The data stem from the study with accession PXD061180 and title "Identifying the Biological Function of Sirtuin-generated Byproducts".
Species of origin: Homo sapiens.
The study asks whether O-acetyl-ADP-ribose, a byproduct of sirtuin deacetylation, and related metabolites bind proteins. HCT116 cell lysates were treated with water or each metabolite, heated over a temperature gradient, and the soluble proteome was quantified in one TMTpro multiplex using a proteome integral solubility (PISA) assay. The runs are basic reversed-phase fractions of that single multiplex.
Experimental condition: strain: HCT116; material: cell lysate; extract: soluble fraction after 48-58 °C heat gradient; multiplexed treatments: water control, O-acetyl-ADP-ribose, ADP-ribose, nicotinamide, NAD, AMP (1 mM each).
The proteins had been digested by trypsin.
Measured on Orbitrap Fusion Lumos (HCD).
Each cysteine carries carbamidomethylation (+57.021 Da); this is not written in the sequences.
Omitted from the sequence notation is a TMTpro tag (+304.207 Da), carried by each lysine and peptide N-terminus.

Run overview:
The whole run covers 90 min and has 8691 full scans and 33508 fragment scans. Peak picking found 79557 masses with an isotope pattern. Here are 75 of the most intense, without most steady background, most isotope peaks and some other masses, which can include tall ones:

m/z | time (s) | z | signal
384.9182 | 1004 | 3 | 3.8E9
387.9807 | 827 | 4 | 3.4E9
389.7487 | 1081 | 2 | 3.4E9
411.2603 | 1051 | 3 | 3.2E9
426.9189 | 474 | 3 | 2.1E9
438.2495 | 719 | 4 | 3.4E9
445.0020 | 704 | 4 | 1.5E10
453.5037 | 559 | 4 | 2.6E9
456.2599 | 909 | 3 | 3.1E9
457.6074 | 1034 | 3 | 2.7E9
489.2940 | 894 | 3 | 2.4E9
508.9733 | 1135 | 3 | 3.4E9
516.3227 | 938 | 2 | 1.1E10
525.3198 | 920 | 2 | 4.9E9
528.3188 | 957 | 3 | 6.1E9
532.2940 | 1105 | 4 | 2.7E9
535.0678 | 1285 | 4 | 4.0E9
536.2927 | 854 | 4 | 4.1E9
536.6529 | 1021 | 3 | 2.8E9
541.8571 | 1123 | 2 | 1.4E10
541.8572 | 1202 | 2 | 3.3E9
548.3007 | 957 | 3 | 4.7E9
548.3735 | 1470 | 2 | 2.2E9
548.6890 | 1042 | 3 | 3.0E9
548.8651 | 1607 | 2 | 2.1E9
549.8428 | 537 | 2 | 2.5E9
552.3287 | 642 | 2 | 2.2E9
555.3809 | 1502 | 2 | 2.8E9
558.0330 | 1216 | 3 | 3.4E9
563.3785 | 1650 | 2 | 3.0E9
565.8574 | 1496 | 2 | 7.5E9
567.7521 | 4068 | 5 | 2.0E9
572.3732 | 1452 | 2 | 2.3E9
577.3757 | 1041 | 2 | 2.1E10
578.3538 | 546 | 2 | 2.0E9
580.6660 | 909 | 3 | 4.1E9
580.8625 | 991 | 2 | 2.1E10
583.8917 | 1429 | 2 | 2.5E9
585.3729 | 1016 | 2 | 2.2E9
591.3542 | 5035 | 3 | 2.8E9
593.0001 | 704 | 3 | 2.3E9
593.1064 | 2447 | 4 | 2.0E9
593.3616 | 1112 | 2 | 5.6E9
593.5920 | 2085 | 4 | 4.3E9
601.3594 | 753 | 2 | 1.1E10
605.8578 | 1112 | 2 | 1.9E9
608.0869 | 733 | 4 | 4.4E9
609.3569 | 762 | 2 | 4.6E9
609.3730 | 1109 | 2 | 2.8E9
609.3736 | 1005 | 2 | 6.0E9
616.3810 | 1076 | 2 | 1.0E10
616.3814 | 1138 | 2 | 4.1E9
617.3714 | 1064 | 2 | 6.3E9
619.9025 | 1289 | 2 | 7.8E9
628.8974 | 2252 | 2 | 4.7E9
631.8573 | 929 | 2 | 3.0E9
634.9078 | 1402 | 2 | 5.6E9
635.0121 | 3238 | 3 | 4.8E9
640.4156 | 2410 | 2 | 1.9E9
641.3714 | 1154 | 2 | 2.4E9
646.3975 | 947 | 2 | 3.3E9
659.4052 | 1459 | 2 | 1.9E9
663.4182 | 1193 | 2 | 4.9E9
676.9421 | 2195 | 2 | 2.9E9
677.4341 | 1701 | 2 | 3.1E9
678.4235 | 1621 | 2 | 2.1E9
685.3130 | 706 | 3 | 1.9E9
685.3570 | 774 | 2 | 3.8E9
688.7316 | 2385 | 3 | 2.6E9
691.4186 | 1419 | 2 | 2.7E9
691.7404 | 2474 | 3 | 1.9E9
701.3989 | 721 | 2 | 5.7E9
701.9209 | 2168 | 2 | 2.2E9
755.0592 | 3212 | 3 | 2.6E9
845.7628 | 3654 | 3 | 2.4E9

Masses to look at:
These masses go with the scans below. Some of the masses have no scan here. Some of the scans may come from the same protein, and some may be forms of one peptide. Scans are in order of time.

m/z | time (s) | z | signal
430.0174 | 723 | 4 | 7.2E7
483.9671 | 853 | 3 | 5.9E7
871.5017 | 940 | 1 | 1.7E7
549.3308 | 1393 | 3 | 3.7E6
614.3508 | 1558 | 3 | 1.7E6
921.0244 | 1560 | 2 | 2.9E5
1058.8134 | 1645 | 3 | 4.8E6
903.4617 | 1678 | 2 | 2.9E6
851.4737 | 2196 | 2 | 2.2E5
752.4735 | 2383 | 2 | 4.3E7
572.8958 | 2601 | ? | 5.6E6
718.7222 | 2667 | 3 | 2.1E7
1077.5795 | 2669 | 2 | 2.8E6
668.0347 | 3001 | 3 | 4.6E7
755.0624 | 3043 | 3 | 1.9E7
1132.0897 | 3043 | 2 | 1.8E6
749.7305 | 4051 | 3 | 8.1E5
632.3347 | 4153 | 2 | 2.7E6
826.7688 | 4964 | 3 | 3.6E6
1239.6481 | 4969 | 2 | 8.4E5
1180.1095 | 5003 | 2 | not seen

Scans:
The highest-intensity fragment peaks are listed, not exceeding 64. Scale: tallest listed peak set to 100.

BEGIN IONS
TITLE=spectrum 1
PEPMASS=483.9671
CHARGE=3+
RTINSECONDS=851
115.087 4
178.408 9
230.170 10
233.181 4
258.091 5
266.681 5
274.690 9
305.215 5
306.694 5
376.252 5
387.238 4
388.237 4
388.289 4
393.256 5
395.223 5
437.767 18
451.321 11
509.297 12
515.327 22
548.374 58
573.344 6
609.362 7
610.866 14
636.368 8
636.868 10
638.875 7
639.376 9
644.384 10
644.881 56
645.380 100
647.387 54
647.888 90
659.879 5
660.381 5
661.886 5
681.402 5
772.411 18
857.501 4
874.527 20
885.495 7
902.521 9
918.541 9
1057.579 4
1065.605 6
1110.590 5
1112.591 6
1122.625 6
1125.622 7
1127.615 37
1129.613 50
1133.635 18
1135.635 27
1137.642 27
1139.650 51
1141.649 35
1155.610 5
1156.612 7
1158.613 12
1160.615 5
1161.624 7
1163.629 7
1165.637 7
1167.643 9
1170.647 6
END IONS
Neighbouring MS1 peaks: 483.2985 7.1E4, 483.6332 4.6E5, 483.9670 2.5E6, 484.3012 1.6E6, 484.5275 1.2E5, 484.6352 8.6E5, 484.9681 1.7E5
Putative IDs:
#1 ARPCIPK: 0.95
From: Lysosomal acid glucosylceramidase (GBA1, P04062)
Fragment ions: 266.681: b2 2+; 274.690: y2 2+; 305.215: cleaved tag; 306.694: b3-NH3 2+; 376.252: b1; 395.223: b4 2+; 451.321: y1; 515.327: b2-NH3; 548.374: y2; 772.411: b4-NH3; 874.527: a5; 885.495: b5-NH3; 902.521: b5; 918.541: y5

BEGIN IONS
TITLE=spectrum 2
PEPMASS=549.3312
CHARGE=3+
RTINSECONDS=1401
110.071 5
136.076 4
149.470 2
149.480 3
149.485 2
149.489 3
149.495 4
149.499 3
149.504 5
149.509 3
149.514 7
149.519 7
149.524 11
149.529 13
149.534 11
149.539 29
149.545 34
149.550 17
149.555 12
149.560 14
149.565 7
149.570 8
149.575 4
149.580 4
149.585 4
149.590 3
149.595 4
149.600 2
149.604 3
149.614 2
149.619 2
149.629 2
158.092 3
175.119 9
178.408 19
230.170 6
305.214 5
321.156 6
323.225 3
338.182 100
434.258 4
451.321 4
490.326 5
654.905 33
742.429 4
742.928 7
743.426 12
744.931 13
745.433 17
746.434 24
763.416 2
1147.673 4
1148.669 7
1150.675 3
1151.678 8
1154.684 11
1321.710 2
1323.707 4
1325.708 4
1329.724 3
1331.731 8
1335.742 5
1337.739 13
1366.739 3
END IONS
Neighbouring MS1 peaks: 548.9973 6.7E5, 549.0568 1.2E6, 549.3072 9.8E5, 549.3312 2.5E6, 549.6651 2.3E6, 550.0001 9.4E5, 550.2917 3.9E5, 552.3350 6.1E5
Putative IDs:
#1 ELKLTDYR: 0.95
From: Peroxiredoxin-4 (PRDX4, Q13162)
Fragment ions: 136.076: Y immonium; 158.092: y1-NH3; 175.119: y1; 305.214: cleaved tag; 321.156: y2-NH3; 338.182: y2; 434.258: b1; 490.326: b3 2+; 654.905: b6 2+

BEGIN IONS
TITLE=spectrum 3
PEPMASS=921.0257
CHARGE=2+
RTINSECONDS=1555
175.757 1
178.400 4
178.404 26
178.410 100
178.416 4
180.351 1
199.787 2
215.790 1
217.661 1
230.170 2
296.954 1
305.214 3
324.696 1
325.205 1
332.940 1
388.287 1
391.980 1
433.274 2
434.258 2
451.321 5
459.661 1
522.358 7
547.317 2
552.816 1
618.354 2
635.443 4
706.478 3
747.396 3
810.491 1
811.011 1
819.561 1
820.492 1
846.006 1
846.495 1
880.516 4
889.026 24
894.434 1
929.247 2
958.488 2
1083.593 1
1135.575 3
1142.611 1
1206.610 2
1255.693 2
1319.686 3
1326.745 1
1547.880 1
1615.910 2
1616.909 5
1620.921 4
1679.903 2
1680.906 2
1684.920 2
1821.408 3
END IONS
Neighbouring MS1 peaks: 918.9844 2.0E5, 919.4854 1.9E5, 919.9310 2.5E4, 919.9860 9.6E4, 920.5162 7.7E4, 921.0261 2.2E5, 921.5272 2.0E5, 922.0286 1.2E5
Putative IDs:
#1 QNAEM(ox)QLAIAK: 0.99
From: Stromal interaction molecule 2 (STIM2, Q9P246)
Fragment ions: 305.214: cleaved tag; 433.274: b1; 451.321: y1; 522.358: y2; 547.317: b2; 618.354: b3; 635.443: y3; 706.478: y4; 747.396: b4; 819.561: y5; 889.026: p-CH4SO 2+; 894.434: b5; 958.488: b6-CH4SO; 1135.575: b7; 1142.611: b8-CH4SO; 1206.610: b8; 1255.693: b9-CH4SO; 1319.686: b9

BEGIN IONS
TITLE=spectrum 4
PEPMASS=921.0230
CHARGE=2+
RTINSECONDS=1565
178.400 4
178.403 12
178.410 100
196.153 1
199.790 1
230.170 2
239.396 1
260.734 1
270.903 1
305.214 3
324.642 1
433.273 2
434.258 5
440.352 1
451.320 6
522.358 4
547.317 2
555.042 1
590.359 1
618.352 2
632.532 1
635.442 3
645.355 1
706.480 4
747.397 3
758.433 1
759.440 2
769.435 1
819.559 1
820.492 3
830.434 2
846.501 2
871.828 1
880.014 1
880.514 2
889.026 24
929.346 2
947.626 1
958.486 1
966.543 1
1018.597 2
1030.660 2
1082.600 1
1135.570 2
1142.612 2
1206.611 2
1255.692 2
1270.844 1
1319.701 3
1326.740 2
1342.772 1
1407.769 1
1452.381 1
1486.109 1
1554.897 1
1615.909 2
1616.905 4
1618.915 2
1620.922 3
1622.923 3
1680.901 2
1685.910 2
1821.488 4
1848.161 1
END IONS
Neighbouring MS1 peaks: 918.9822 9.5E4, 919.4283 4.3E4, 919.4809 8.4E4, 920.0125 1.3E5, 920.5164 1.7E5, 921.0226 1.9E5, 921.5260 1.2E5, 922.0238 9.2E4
Same precursor as scan 3 and at about the same time. Recurring here: scan 3's b7, b8, b9, y1, y2, y3, y4 and y5.
Putative IDs:
#1 QNAEM(ox)QLAIAK: 0.90
From: Stromal interaction molecule 2 (STIM2, Q9P246)
Fragment ions: 305.214: cleaved tag; 433.273: b1; 451.320: y1; 522.358: y2; 547.317: b2; 590.359: a3; 618.352: b3; 635.442: y3; 706.480: y4; 747.397: b4; 819.559: y5; 830.434: b5-CH4SO; 889.026: p-CH4SO 2+; 947.626: y6; 958.486: b6-CH4SO; 1030.660: y7-CH4SO; 1135.570: b7; 1142.612: b8-CH4SO; 1206.611: b8; 1255.692: b9-CH4SO; 1319.701: b9; 1326.740: b10-CH4SO

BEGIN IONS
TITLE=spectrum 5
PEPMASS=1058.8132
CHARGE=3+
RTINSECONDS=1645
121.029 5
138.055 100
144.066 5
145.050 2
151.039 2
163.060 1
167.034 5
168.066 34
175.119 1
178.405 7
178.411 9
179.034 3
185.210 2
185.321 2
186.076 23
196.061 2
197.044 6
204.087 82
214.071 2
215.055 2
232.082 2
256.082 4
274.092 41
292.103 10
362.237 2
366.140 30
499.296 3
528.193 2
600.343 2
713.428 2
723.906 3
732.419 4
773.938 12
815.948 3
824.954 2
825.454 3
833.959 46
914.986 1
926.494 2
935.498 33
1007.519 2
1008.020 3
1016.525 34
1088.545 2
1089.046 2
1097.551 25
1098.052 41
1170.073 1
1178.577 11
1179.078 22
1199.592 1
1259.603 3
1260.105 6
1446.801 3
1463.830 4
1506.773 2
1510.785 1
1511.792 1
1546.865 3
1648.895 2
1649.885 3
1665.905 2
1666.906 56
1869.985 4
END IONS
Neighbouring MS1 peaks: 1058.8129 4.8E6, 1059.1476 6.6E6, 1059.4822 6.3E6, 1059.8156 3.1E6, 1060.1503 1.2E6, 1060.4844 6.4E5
Putative IDs:
#1 GHTLTLN(HexNAc3Hex5NeuAc1)FTR: 0.90
From: Lysosome-associated membrane glycoprotein 1 (LAMP1, P11279)
Fragment ions: 138.055: HexNAc fragment; 144.066: HexNAc fragment; 168.066: HexNAc-2H2O; 175.119: y1; 186.076: HexNAc-H2O; 204.087: HexNAc; 274.092: NeuAc-H2O; 292.103: NeuAc; 362.237: b1; 366.140: HexHexNAc; 499.296: b2; 528.193: Hex2HexNAc; 600.343: b3; 713.428: b4; 732.419: Y0 2+; 833.959: Y1 2+; 935.498: Y2 2+; 1016.525: Y3 2+; 1097.551: Y4 2+; 1098.052: Y4 2+ M+1; 1178.577: Y5 2+; 1179.078: Y5 2+ M+1; 1463.830: Y0; 1666.906: Y1; 1869.985: Y2

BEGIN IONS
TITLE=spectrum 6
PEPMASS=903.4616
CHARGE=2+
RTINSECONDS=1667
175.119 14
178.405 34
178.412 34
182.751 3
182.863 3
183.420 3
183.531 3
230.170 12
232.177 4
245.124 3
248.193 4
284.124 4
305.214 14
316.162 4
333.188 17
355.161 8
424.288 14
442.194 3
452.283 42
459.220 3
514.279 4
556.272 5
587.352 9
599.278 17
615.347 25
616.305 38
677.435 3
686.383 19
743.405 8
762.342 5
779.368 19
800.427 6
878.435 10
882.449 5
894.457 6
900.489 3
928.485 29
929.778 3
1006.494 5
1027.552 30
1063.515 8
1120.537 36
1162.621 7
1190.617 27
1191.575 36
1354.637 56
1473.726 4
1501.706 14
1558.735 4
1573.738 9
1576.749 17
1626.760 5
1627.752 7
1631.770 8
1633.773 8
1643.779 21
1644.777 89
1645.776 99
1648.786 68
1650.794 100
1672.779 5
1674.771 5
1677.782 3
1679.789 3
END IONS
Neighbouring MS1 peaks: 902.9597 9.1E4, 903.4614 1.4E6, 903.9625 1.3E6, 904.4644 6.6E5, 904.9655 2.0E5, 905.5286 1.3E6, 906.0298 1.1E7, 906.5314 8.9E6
Putative IDs:
#1 FYAGGQVYPGEASR: 0.99
From: Peroxiredoxin-4 (PRDX4, Q13162)
Fragment ions: 175.119: y1; 245.124: y2-NH3; 284.124: internal PGE; 305.214: cleaved tag; 316.162: y3-NH3; 333.188: y3; 355.161: internal PGEA; 424.288: a1; 442.194: internal PGEAS; 452.283: b1; 587.352: a2; 599.278: y6-NH3; 615.347: b2; 616.305: y6; 686.383: b3; 743.405: b4; 762.342: y7-NH3; 779.368: y7; 800.427: b5; 878.435: y8; 894.457: p-H2O 2+; 900.489: a6; 928.485: b6; 1006.494: y9; 1027.552: b7; 1063.515: y10; 1120.537: y11; 1162.621: a8; 1190.617: b8; 1191.575: y12; 1354.637: y13; 1473.726: b11

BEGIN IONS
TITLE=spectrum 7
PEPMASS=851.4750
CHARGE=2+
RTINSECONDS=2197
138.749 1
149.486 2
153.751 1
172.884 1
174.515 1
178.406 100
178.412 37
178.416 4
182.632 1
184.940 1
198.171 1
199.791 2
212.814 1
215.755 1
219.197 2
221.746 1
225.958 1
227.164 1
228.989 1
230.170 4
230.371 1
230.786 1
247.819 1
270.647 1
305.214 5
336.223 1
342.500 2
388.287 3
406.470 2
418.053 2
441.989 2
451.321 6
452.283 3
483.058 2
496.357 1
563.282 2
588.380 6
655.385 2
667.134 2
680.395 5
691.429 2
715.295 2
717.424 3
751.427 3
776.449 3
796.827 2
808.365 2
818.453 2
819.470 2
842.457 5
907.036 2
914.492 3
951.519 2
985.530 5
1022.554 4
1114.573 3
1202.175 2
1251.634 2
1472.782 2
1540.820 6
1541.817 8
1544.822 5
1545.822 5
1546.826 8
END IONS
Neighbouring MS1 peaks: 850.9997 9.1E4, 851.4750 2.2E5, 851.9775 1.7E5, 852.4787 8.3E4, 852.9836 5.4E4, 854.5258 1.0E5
Putative IDs:
#1 FLDAYAEHK: 0.99
From: Lysosomal acid glucosylceramidase (GBA1, P04062)
Fragment ions: 305.214: cleaved tag; 451.321: y1; 452.283: b1; 588.380: y2; 680.395: b3; 717.424: y3; 751.427: b4; 914.492: b5; 951.519: y5; 985.530: b6; 1022.554: y6; 1114.573: b7; 1251.634: b8

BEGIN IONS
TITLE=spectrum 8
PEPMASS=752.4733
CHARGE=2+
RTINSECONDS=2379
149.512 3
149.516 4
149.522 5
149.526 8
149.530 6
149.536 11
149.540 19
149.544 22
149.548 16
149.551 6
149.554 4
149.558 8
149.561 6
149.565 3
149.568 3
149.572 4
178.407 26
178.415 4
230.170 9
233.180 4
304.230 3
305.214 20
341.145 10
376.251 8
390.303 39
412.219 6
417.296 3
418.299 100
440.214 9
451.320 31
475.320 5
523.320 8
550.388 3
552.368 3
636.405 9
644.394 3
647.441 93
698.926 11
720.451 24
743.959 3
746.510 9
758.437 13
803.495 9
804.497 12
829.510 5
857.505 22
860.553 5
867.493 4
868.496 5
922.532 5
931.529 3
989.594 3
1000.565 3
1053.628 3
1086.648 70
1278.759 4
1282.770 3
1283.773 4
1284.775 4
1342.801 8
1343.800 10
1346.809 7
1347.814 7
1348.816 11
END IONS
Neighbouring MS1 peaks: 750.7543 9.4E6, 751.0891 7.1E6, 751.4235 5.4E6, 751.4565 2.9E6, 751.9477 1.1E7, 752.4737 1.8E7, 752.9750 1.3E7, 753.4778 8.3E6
Putative IDs:
#1 IPENVPVK: 0.99
From: Charged multivesicular body protein 6 (CHMP6, Q96FZ7)
Fragment ions: 305.214: cleaved tag; 341.145: internal PEN; 390.303: a1; 418.299: b1; 440.214: internal PENV; 451.320: y1; 550.388: y2; 644.394: b3; 647.441: y3; 743.959: p-NH3 2+; 746.510: y4; 758.437: b4; 829.510: a5; 857.505: b5; 860.553: y5; 989.594: y6; 1053.628: b7; 1086.648: y7

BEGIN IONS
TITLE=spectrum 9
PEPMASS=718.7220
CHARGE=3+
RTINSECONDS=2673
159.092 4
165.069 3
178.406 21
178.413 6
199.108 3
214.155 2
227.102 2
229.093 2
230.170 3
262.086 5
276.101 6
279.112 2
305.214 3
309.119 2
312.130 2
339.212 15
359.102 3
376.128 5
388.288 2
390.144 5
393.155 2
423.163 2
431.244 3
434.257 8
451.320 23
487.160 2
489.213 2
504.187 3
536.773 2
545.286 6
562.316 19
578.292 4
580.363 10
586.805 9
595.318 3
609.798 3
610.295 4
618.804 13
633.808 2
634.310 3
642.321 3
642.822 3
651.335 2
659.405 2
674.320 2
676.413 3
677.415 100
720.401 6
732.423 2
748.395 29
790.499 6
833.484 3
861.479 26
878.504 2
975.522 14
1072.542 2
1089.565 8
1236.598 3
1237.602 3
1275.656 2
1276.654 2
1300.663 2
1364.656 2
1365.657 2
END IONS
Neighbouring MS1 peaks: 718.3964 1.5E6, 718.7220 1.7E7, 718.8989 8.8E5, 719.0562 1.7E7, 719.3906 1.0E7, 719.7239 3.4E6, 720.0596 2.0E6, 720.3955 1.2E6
Putative IDs:
#1 EQWLNNM(ox)QIPEK: 0.99
From: Spectrin beta chain, non-erythrocytic 1 (SPTBN1, Q01082)
Fragment ions: 159.092: W immonium; 199.108: internal PE-CO; 227.102: internal PE; 229.093: internal NN; 262.086: internal NM(ox); 276.101: internal M(ox)Q; 305.214: cleaved tag; 339.212: y3 2+; 376.128: internal NNM(ox); 390.144: internal NM(ox)Q; 434.257: b1; 451.320: y1; 489.213: internal LNNM(ox); 504.187: internal NNM(ox)Q; 545.286: b2-NH3; 562.316: b2; 580.363: y2; 659.405: y3-H2O; 677.415: y3; 720.401: a3; 748.395: b3; 790.499: y4; 833.484: a4; 861.479: b4; 975.522: b5; 1072.542: b6-NH3; 1089.565: b6; 1236.598: b7; 1237.602: b7 M+1; 1276.654: y8-NH3; 1300.663: b8-CH4SO; 1364.656: b8; 1365.657: b8 M+1

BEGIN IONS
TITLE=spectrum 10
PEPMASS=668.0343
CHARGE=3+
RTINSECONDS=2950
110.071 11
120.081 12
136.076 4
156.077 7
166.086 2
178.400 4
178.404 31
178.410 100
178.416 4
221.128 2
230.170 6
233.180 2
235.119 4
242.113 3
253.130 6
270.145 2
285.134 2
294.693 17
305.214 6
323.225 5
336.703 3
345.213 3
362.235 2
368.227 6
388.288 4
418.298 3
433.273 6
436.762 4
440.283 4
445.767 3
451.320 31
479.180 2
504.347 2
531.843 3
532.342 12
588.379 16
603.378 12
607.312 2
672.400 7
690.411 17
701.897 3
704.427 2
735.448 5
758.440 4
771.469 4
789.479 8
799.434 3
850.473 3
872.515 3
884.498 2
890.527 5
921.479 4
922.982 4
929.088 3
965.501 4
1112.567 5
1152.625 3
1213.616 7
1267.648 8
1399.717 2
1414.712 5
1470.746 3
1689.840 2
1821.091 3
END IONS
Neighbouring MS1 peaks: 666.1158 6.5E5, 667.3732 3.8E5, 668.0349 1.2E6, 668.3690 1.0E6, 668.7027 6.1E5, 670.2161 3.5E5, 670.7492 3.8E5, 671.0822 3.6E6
Putative IDs:
#1 GAVASVTFDDFHK: 0.99
From: Major vault protein (MVP, Q14764)
Fragment ions: 110.071: H immonium; 120.081: F immonium; 285.134: internal FH; 294.693: y2 2+; 305.214: cleaved tag; 362.235: b1; 368.227: y3 2+; 433.273: b2; 451.320: y1; 479.180: internal TFDD; 504.347: a3; 532.342: b3; 588.379: y2; 603.378: b4; 607.312: y7 2+; 672.400: b5-H2O; 690.411: b5; 735.448: y3; 771.469: b6-H2O; 789.479: b6; 850.473: y4; 872.515: b7-H2O; 890.527: b7; 965.501: y5; 1112.567: y6; 1152.625: b9; 1213.616: y7; 1267.648: b10; 1399.717: y9; 1414.712: b11; 1470.746: y10

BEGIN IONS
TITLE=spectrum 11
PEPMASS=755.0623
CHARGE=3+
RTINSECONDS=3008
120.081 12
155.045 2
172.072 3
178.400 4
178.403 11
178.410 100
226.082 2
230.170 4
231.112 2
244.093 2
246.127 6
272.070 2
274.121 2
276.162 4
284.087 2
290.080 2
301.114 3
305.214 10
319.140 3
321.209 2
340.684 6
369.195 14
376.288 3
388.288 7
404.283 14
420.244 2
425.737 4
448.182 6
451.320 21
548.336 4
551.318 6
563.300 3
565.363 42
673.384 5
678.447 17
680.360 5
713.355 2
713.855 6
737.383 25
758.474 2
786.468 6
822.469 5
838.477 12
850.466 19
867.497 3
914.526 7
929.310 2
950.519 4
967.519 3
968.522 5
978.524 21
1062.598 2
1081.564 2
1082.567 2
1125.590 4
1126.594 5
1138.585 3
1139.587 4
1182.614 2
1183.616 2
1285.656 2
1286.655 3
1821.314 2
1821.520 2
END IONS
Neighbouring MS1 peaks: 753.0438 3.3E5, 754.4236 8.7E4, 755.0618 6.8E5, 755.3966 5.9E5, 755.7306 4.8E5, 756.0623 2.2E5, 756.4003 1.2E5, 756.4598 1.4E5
Putative IDs:
#1 VM(ox)EGLQFGNECLNK: 0.99
From: Charged multivesicular body protein 6 (CHMP6, Q96FZ7)
Fragment ions: 120.081: F immonium; 172.072: internal GN; 226.082: internal NE-H2O; 244.093: internal NE; 246.127: internal CL-CO; 272.070: internal EC-H2O; 274.121: internal CL; 290.080: internal EC; 301.114: internal GNE; 305.214: cleaved tag; 319.140: internal FGN; 376.288: a1; 404.283: b1; 448.182: internal FGNE; 451.320: y1; 548.336: y2-NH3; 551.318: b2; 565.363: y2; 673.384: b4-CH4SO; 678.447: y3; 680.360: b3; 737.383: b4; 786.468: b5-CH4SO; 822.469: a5; 838.477: y4; 850.466: b5; 914.526: b6-CH4SO; 967.519: y5; 978.524: b6; 1081.564: y6; 1082.567: y6 M+1; 1125.590: b7; 1126.594: b7 M+1; 1138.585: y7; 1139.587: y7 M+1; 1182.614: b8; 1183.616: b8 M+1; 1285.656: y8; 1286.655: y8 M+1

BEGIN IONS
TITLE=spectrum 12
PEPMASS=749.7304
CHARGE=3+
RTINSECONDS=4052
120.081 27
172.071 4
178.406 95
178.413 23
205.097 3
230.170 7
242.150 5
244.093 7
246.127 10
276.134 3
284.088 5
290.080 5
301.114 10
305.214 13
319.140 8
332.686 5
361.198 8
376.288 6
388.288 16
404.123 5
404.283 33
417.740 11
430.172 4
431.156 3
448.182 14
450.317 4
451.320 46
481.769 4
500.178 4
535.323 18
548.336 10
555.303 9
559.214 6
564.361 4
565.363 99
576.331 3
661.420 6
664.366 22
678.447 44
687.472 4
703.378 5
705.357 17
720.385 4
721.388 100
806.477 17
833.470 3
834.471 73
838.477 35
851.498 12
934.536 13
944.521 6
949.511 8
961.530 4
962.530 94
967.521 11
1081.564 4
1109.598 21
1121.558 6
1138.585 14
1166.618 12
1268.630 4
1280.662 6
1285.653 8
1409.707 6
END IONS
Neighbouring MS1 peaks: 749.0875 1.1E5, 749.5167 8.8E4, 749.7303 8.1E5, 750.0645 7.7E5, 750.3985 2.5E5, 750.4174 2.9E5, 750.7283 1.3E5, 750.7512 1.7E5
Against scan 11, the neutral mass is about 16.00 Da lighter. Recurring here: that scan's y1, y2, y3, y4, y5, y6, y7 and y8. Moved by the same mass: that scan's b2 to 535.323, b3 to 664.366, b4 to 721.388, b5 to 834.471, b6 to 962.530.
Putative IDs:
#1 VMEGLQFGNECLNK: 0.99
From: Charged multivesicular body protein 6 (CHMP6, Q96FZ7)
Fragment ions: 120.081: F immonium; 172.071: internal GN; 205.097: internal FG; 242.150: internal LQ; 244.093: internal NE; 276.134: internal QF; 290.080: internal EC; 301.114: internal GNE; 305.214: cleaved tag; 319.140: internal FGN; 376.288: a1; 404.123: internal NEC; 404.283: b1; 448.182: internal FGNE; 451.320: y1; 535.323: b2; 548.336: y2-NH3; 565.363: y2; 661.420: y3-NH3; 664.366: b3; 678.447: y3; 703.378: b4-H2O; 721.388: b4; 806.477: a5; 834.471: b5; 838.477: y4; 934.536: a6; 944.521: b6-H2O; 949.511: y5-H2O; 962.530: b6; 967.521: y5; 1081.564: y6; 1109.598: b7; 1121.558: y7-NH3; 1138.585: y7; 1166.618: b8; 1268.630: y8-NH3; 1280.662: b9; 1285.653: y8; 1409.707: b10

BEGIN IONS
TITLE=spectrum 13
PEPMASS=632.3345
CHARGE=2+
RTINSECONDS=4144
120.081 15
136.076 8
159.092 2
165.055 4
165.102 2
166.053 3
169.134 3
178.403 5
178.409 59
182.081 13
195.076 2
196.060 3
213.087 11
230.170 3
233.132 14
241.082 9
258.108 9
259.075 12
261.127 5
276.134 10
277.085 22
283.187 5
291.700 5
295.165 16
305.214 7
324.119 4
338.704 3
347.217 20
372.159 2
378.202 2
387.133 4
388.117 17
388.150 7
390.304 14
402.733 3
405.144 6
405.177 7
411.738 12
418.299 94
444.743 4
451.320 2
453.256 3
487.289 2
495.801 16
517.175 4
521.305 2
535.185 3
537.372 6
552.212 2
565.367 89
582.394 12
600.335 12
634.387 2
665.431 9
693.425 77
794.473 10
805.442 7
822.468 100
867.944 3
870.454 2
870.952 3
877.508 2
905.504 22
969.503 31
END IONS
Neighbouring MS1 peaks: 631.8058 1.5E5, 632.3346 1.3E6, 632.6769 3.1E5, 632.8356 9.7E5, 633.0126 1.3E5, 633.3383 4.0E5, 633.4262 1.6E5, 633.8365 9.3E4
Putative IDs:
#1 IFQEM(ox)LY: 0.99
From: Spectrin beta chain, non-erythrocytic 1 (SPTBN1, Q01082)
Fragment ions: 120.081: F immonium; 136.076: Y immonium; 182.081: y1; 233.132: internal M(ox)L-CO; 258.108: internal QE; 259.075: internal EM(ox)-H2O; 261.127: internal M(ox)L; 276.134: internal FQ; 277.085: internal EM(ox); 295.165: y2; 305.214: cleaved tag; 378.202: y3-CH4SO; 387.133: internal QEM(ox)-H2O; 390.304: a1; 405.144: internal QEM(ox); 405.177: internal FQE; 418.299: b1; 537.372: a2; 552.212: internal FQEM(ox); 565.367: b2; 600.335: p-CH4SO 2+; 665.431: a3; 693.425: b3; 794.473: a4; 805.442: b4-NH3; 822.468: b4; 905.504: b5-CH4SO; 969.503: b5

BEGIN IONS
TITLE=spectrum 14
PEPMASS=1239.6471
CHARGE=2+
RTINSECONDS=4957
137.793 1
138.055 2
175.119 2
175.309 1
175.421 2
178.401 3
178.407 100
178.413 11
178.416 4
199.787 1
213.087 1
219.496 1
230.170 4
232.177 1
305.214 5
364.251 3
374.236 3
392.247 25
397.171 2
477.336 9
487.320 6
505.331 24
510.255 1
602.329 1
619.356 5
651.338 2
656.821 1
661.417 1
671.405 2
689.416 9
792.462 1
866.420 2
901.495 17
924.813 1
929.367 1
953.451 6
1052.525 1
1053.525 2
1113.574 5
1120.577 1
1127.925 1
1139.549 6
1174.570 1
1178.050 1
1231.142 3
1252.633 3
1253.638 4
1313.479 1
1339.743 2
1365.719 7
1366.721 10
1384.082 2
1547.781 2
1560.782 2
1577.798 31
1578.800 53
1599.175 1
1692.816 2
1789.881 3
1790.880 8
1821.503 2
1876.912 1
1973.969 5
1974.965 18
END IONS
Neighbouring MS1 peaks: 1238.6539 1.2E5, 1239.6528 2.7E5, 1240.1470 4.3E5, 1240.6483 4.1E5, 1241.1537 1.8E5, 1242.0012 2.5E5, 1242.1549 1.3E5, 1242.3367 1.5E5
Putative IDs:
#1 SLPSPDPDILSVSSCPALYR: 0.99
From: Stromal interaction molecule 2 (STIM2, Q9P246)
Fragment ions: 175.119: y1; 213.087: internal PD; 305.214: cleaved tag; 364.251: a1; 392.247: b1; 397.171: internal PSPD; 477.336: a2; 487.320: b2-H2O; 505.331: b2; 602.329: y5-NH3; 619.356: y5; 651.338: internal PDPDIL; 661.417: a4; 671.405: b4-H2O; 689.416: b4; 866.420: y7; 901.495: b6; 953.451: y8; 1052.525: y9; 1053.525: y9 M+1; 1113.574: b8; 1139.549: y10; 1231.142: p-NH3 2+; 1252.633: y11; 1253.638: y11 M+1; 1339.743: b10; 1365.719: y12; 1366.721: y12 M+1; 1560.782: y14-NH3; 1577.798: y14; 1578.800: y14 M+1; 1692.816: y15; 1789.881: y16; 1876.912: y17; 1973.969: y18

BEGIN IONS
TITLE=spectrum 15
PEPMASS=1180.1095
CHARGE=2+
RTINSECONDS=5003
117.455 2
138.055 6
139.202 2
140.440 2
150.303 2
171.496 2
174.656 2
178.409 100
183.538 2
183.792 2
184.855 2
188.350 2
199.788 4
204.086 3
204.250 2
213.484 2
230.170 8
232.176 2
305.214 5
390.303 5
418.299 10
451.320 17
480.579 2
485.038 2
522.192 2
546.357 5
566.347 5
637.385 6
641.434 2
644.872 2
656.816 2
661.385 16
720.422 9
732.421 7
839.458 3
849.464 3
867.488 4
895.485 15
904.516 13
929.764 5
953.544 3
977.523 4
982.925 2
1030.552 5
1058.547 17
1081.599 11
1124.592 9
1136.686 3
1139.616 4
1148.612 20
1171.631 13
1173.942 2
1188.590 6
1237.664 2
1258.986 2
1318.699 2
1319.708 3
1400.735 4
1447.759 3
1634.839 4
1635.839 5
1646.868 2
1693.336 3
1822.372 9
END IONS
Putative IDs:
#1 LQDAYYIFQEM(ox)ADK: 0.99
From: Coatomer subunit epsilon (COPE, O14579)
Fragment ions: 305.214: cleaved tag; 390.303: a1; 418.299: b1; 451.320: y1; 546.357: b2; 566.347: y2; 637.385: y3; 661.385: b3; 720.422: y4-CH4SO; 732.421: b4; 849.464: y5-CH4SO; 867.488: a5; 895.485: b5; 977.523: y6-CH4SO; 1030.552: a6; 1058.547: b6; 1124.592: y7-CH4SO; 1171.631: b7; 1188.590: y7; 1318.699: b8; 1319.708: b8 M+1; 1400.735: y9-CH4SO; 1634.839: y11-CH4SO; 1635.839: y11-CH4SO M+1

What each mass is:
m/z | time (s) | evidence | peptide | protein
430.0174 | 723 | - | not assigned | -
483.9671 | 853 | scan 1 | ARPCIPK | GBA1
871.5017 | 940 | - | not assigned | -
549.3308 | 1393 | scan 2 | ELKLTDYR | PRDX4
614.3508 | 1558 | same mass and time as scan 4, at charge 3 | QNAEM(ox)QLAIAK | STIM2
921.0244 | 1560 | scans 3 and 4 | QNAEM(ox)QLAIAK | STIM2
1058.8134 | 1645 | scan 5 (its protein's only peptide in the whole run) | GHTLTLN(HexNAc3Hex5NeuAc1)FTR | LAMP1 (rests on one peptide)
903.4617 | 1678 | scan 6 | FYAGGQVYPGEASR | PRDX4
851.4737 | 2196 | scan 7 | FLDAYAEHK | GBA1
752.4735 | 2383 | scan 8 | IPENVPVK | CHMP6
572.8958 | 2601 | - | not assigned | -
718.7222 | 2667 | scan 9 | EQWLNNM(ox)QIPEK | SPTBN1
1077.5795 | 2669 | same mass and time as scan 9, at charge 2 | EQWLNNM(ox)QIPEK | SPTBN1
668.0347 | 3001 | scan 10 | GAVASVTFDDFHK | MVP
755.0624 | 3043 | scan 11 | VM(ox)EGLQFGNECLNK | CHMP6
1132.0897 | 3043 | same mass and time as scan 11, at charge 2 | VM(ox)EGLQFGNECLNK | CHMP6
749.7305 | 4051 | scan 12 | VMEGLQFGNECLNK | CHMP6
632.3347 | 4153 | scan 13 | IFQEM(ox)LY | SPTBN1
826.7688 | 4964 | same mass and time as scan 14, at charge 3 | SLPSPDPDILSVSSCPALYR | STIM2
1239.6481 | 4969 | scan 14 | SLPSPDPDILSVSSCPALYR | STIM2
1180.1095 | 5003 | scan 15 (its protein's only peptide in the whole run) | LQDAYYIFQEM(ox)ADK | COPE (rests on one peptide)

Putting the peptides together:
- Scans 1 and 7: 2 peptides of Lysosomal acid glucosylceramidase (GBA1, P04062). These scans cover residues 40-46 and 255-263 of its 536 residues.
- Scans 2 and 6: 2 peptides of Peroxiredoxin-4 (PRDX4, Q13162). These scans cover residues 53-66 and 100-107 of its 271 residues.
- Scans 3, 4 and 14: 2 peptides of Stromal interaction molecule 2 (STIM2, Q9P246). These scans cover residues 371-381 and 553-572 of its 746 residues.
- Scans 8, 11 and 12: 2 peptides of Charged multivesicular body protein 6 (CHMP6, Q96FZ7). These scans cover residues 100-113 and 182-189 of its 201 residues.
- Scans 9 and 13: 2 peptides of Spectrin beta chain, non-erythrocytic 1 (SPTBN1, Q01082). These scans cover residues 533-539 and 869-880 of its 2364 residues.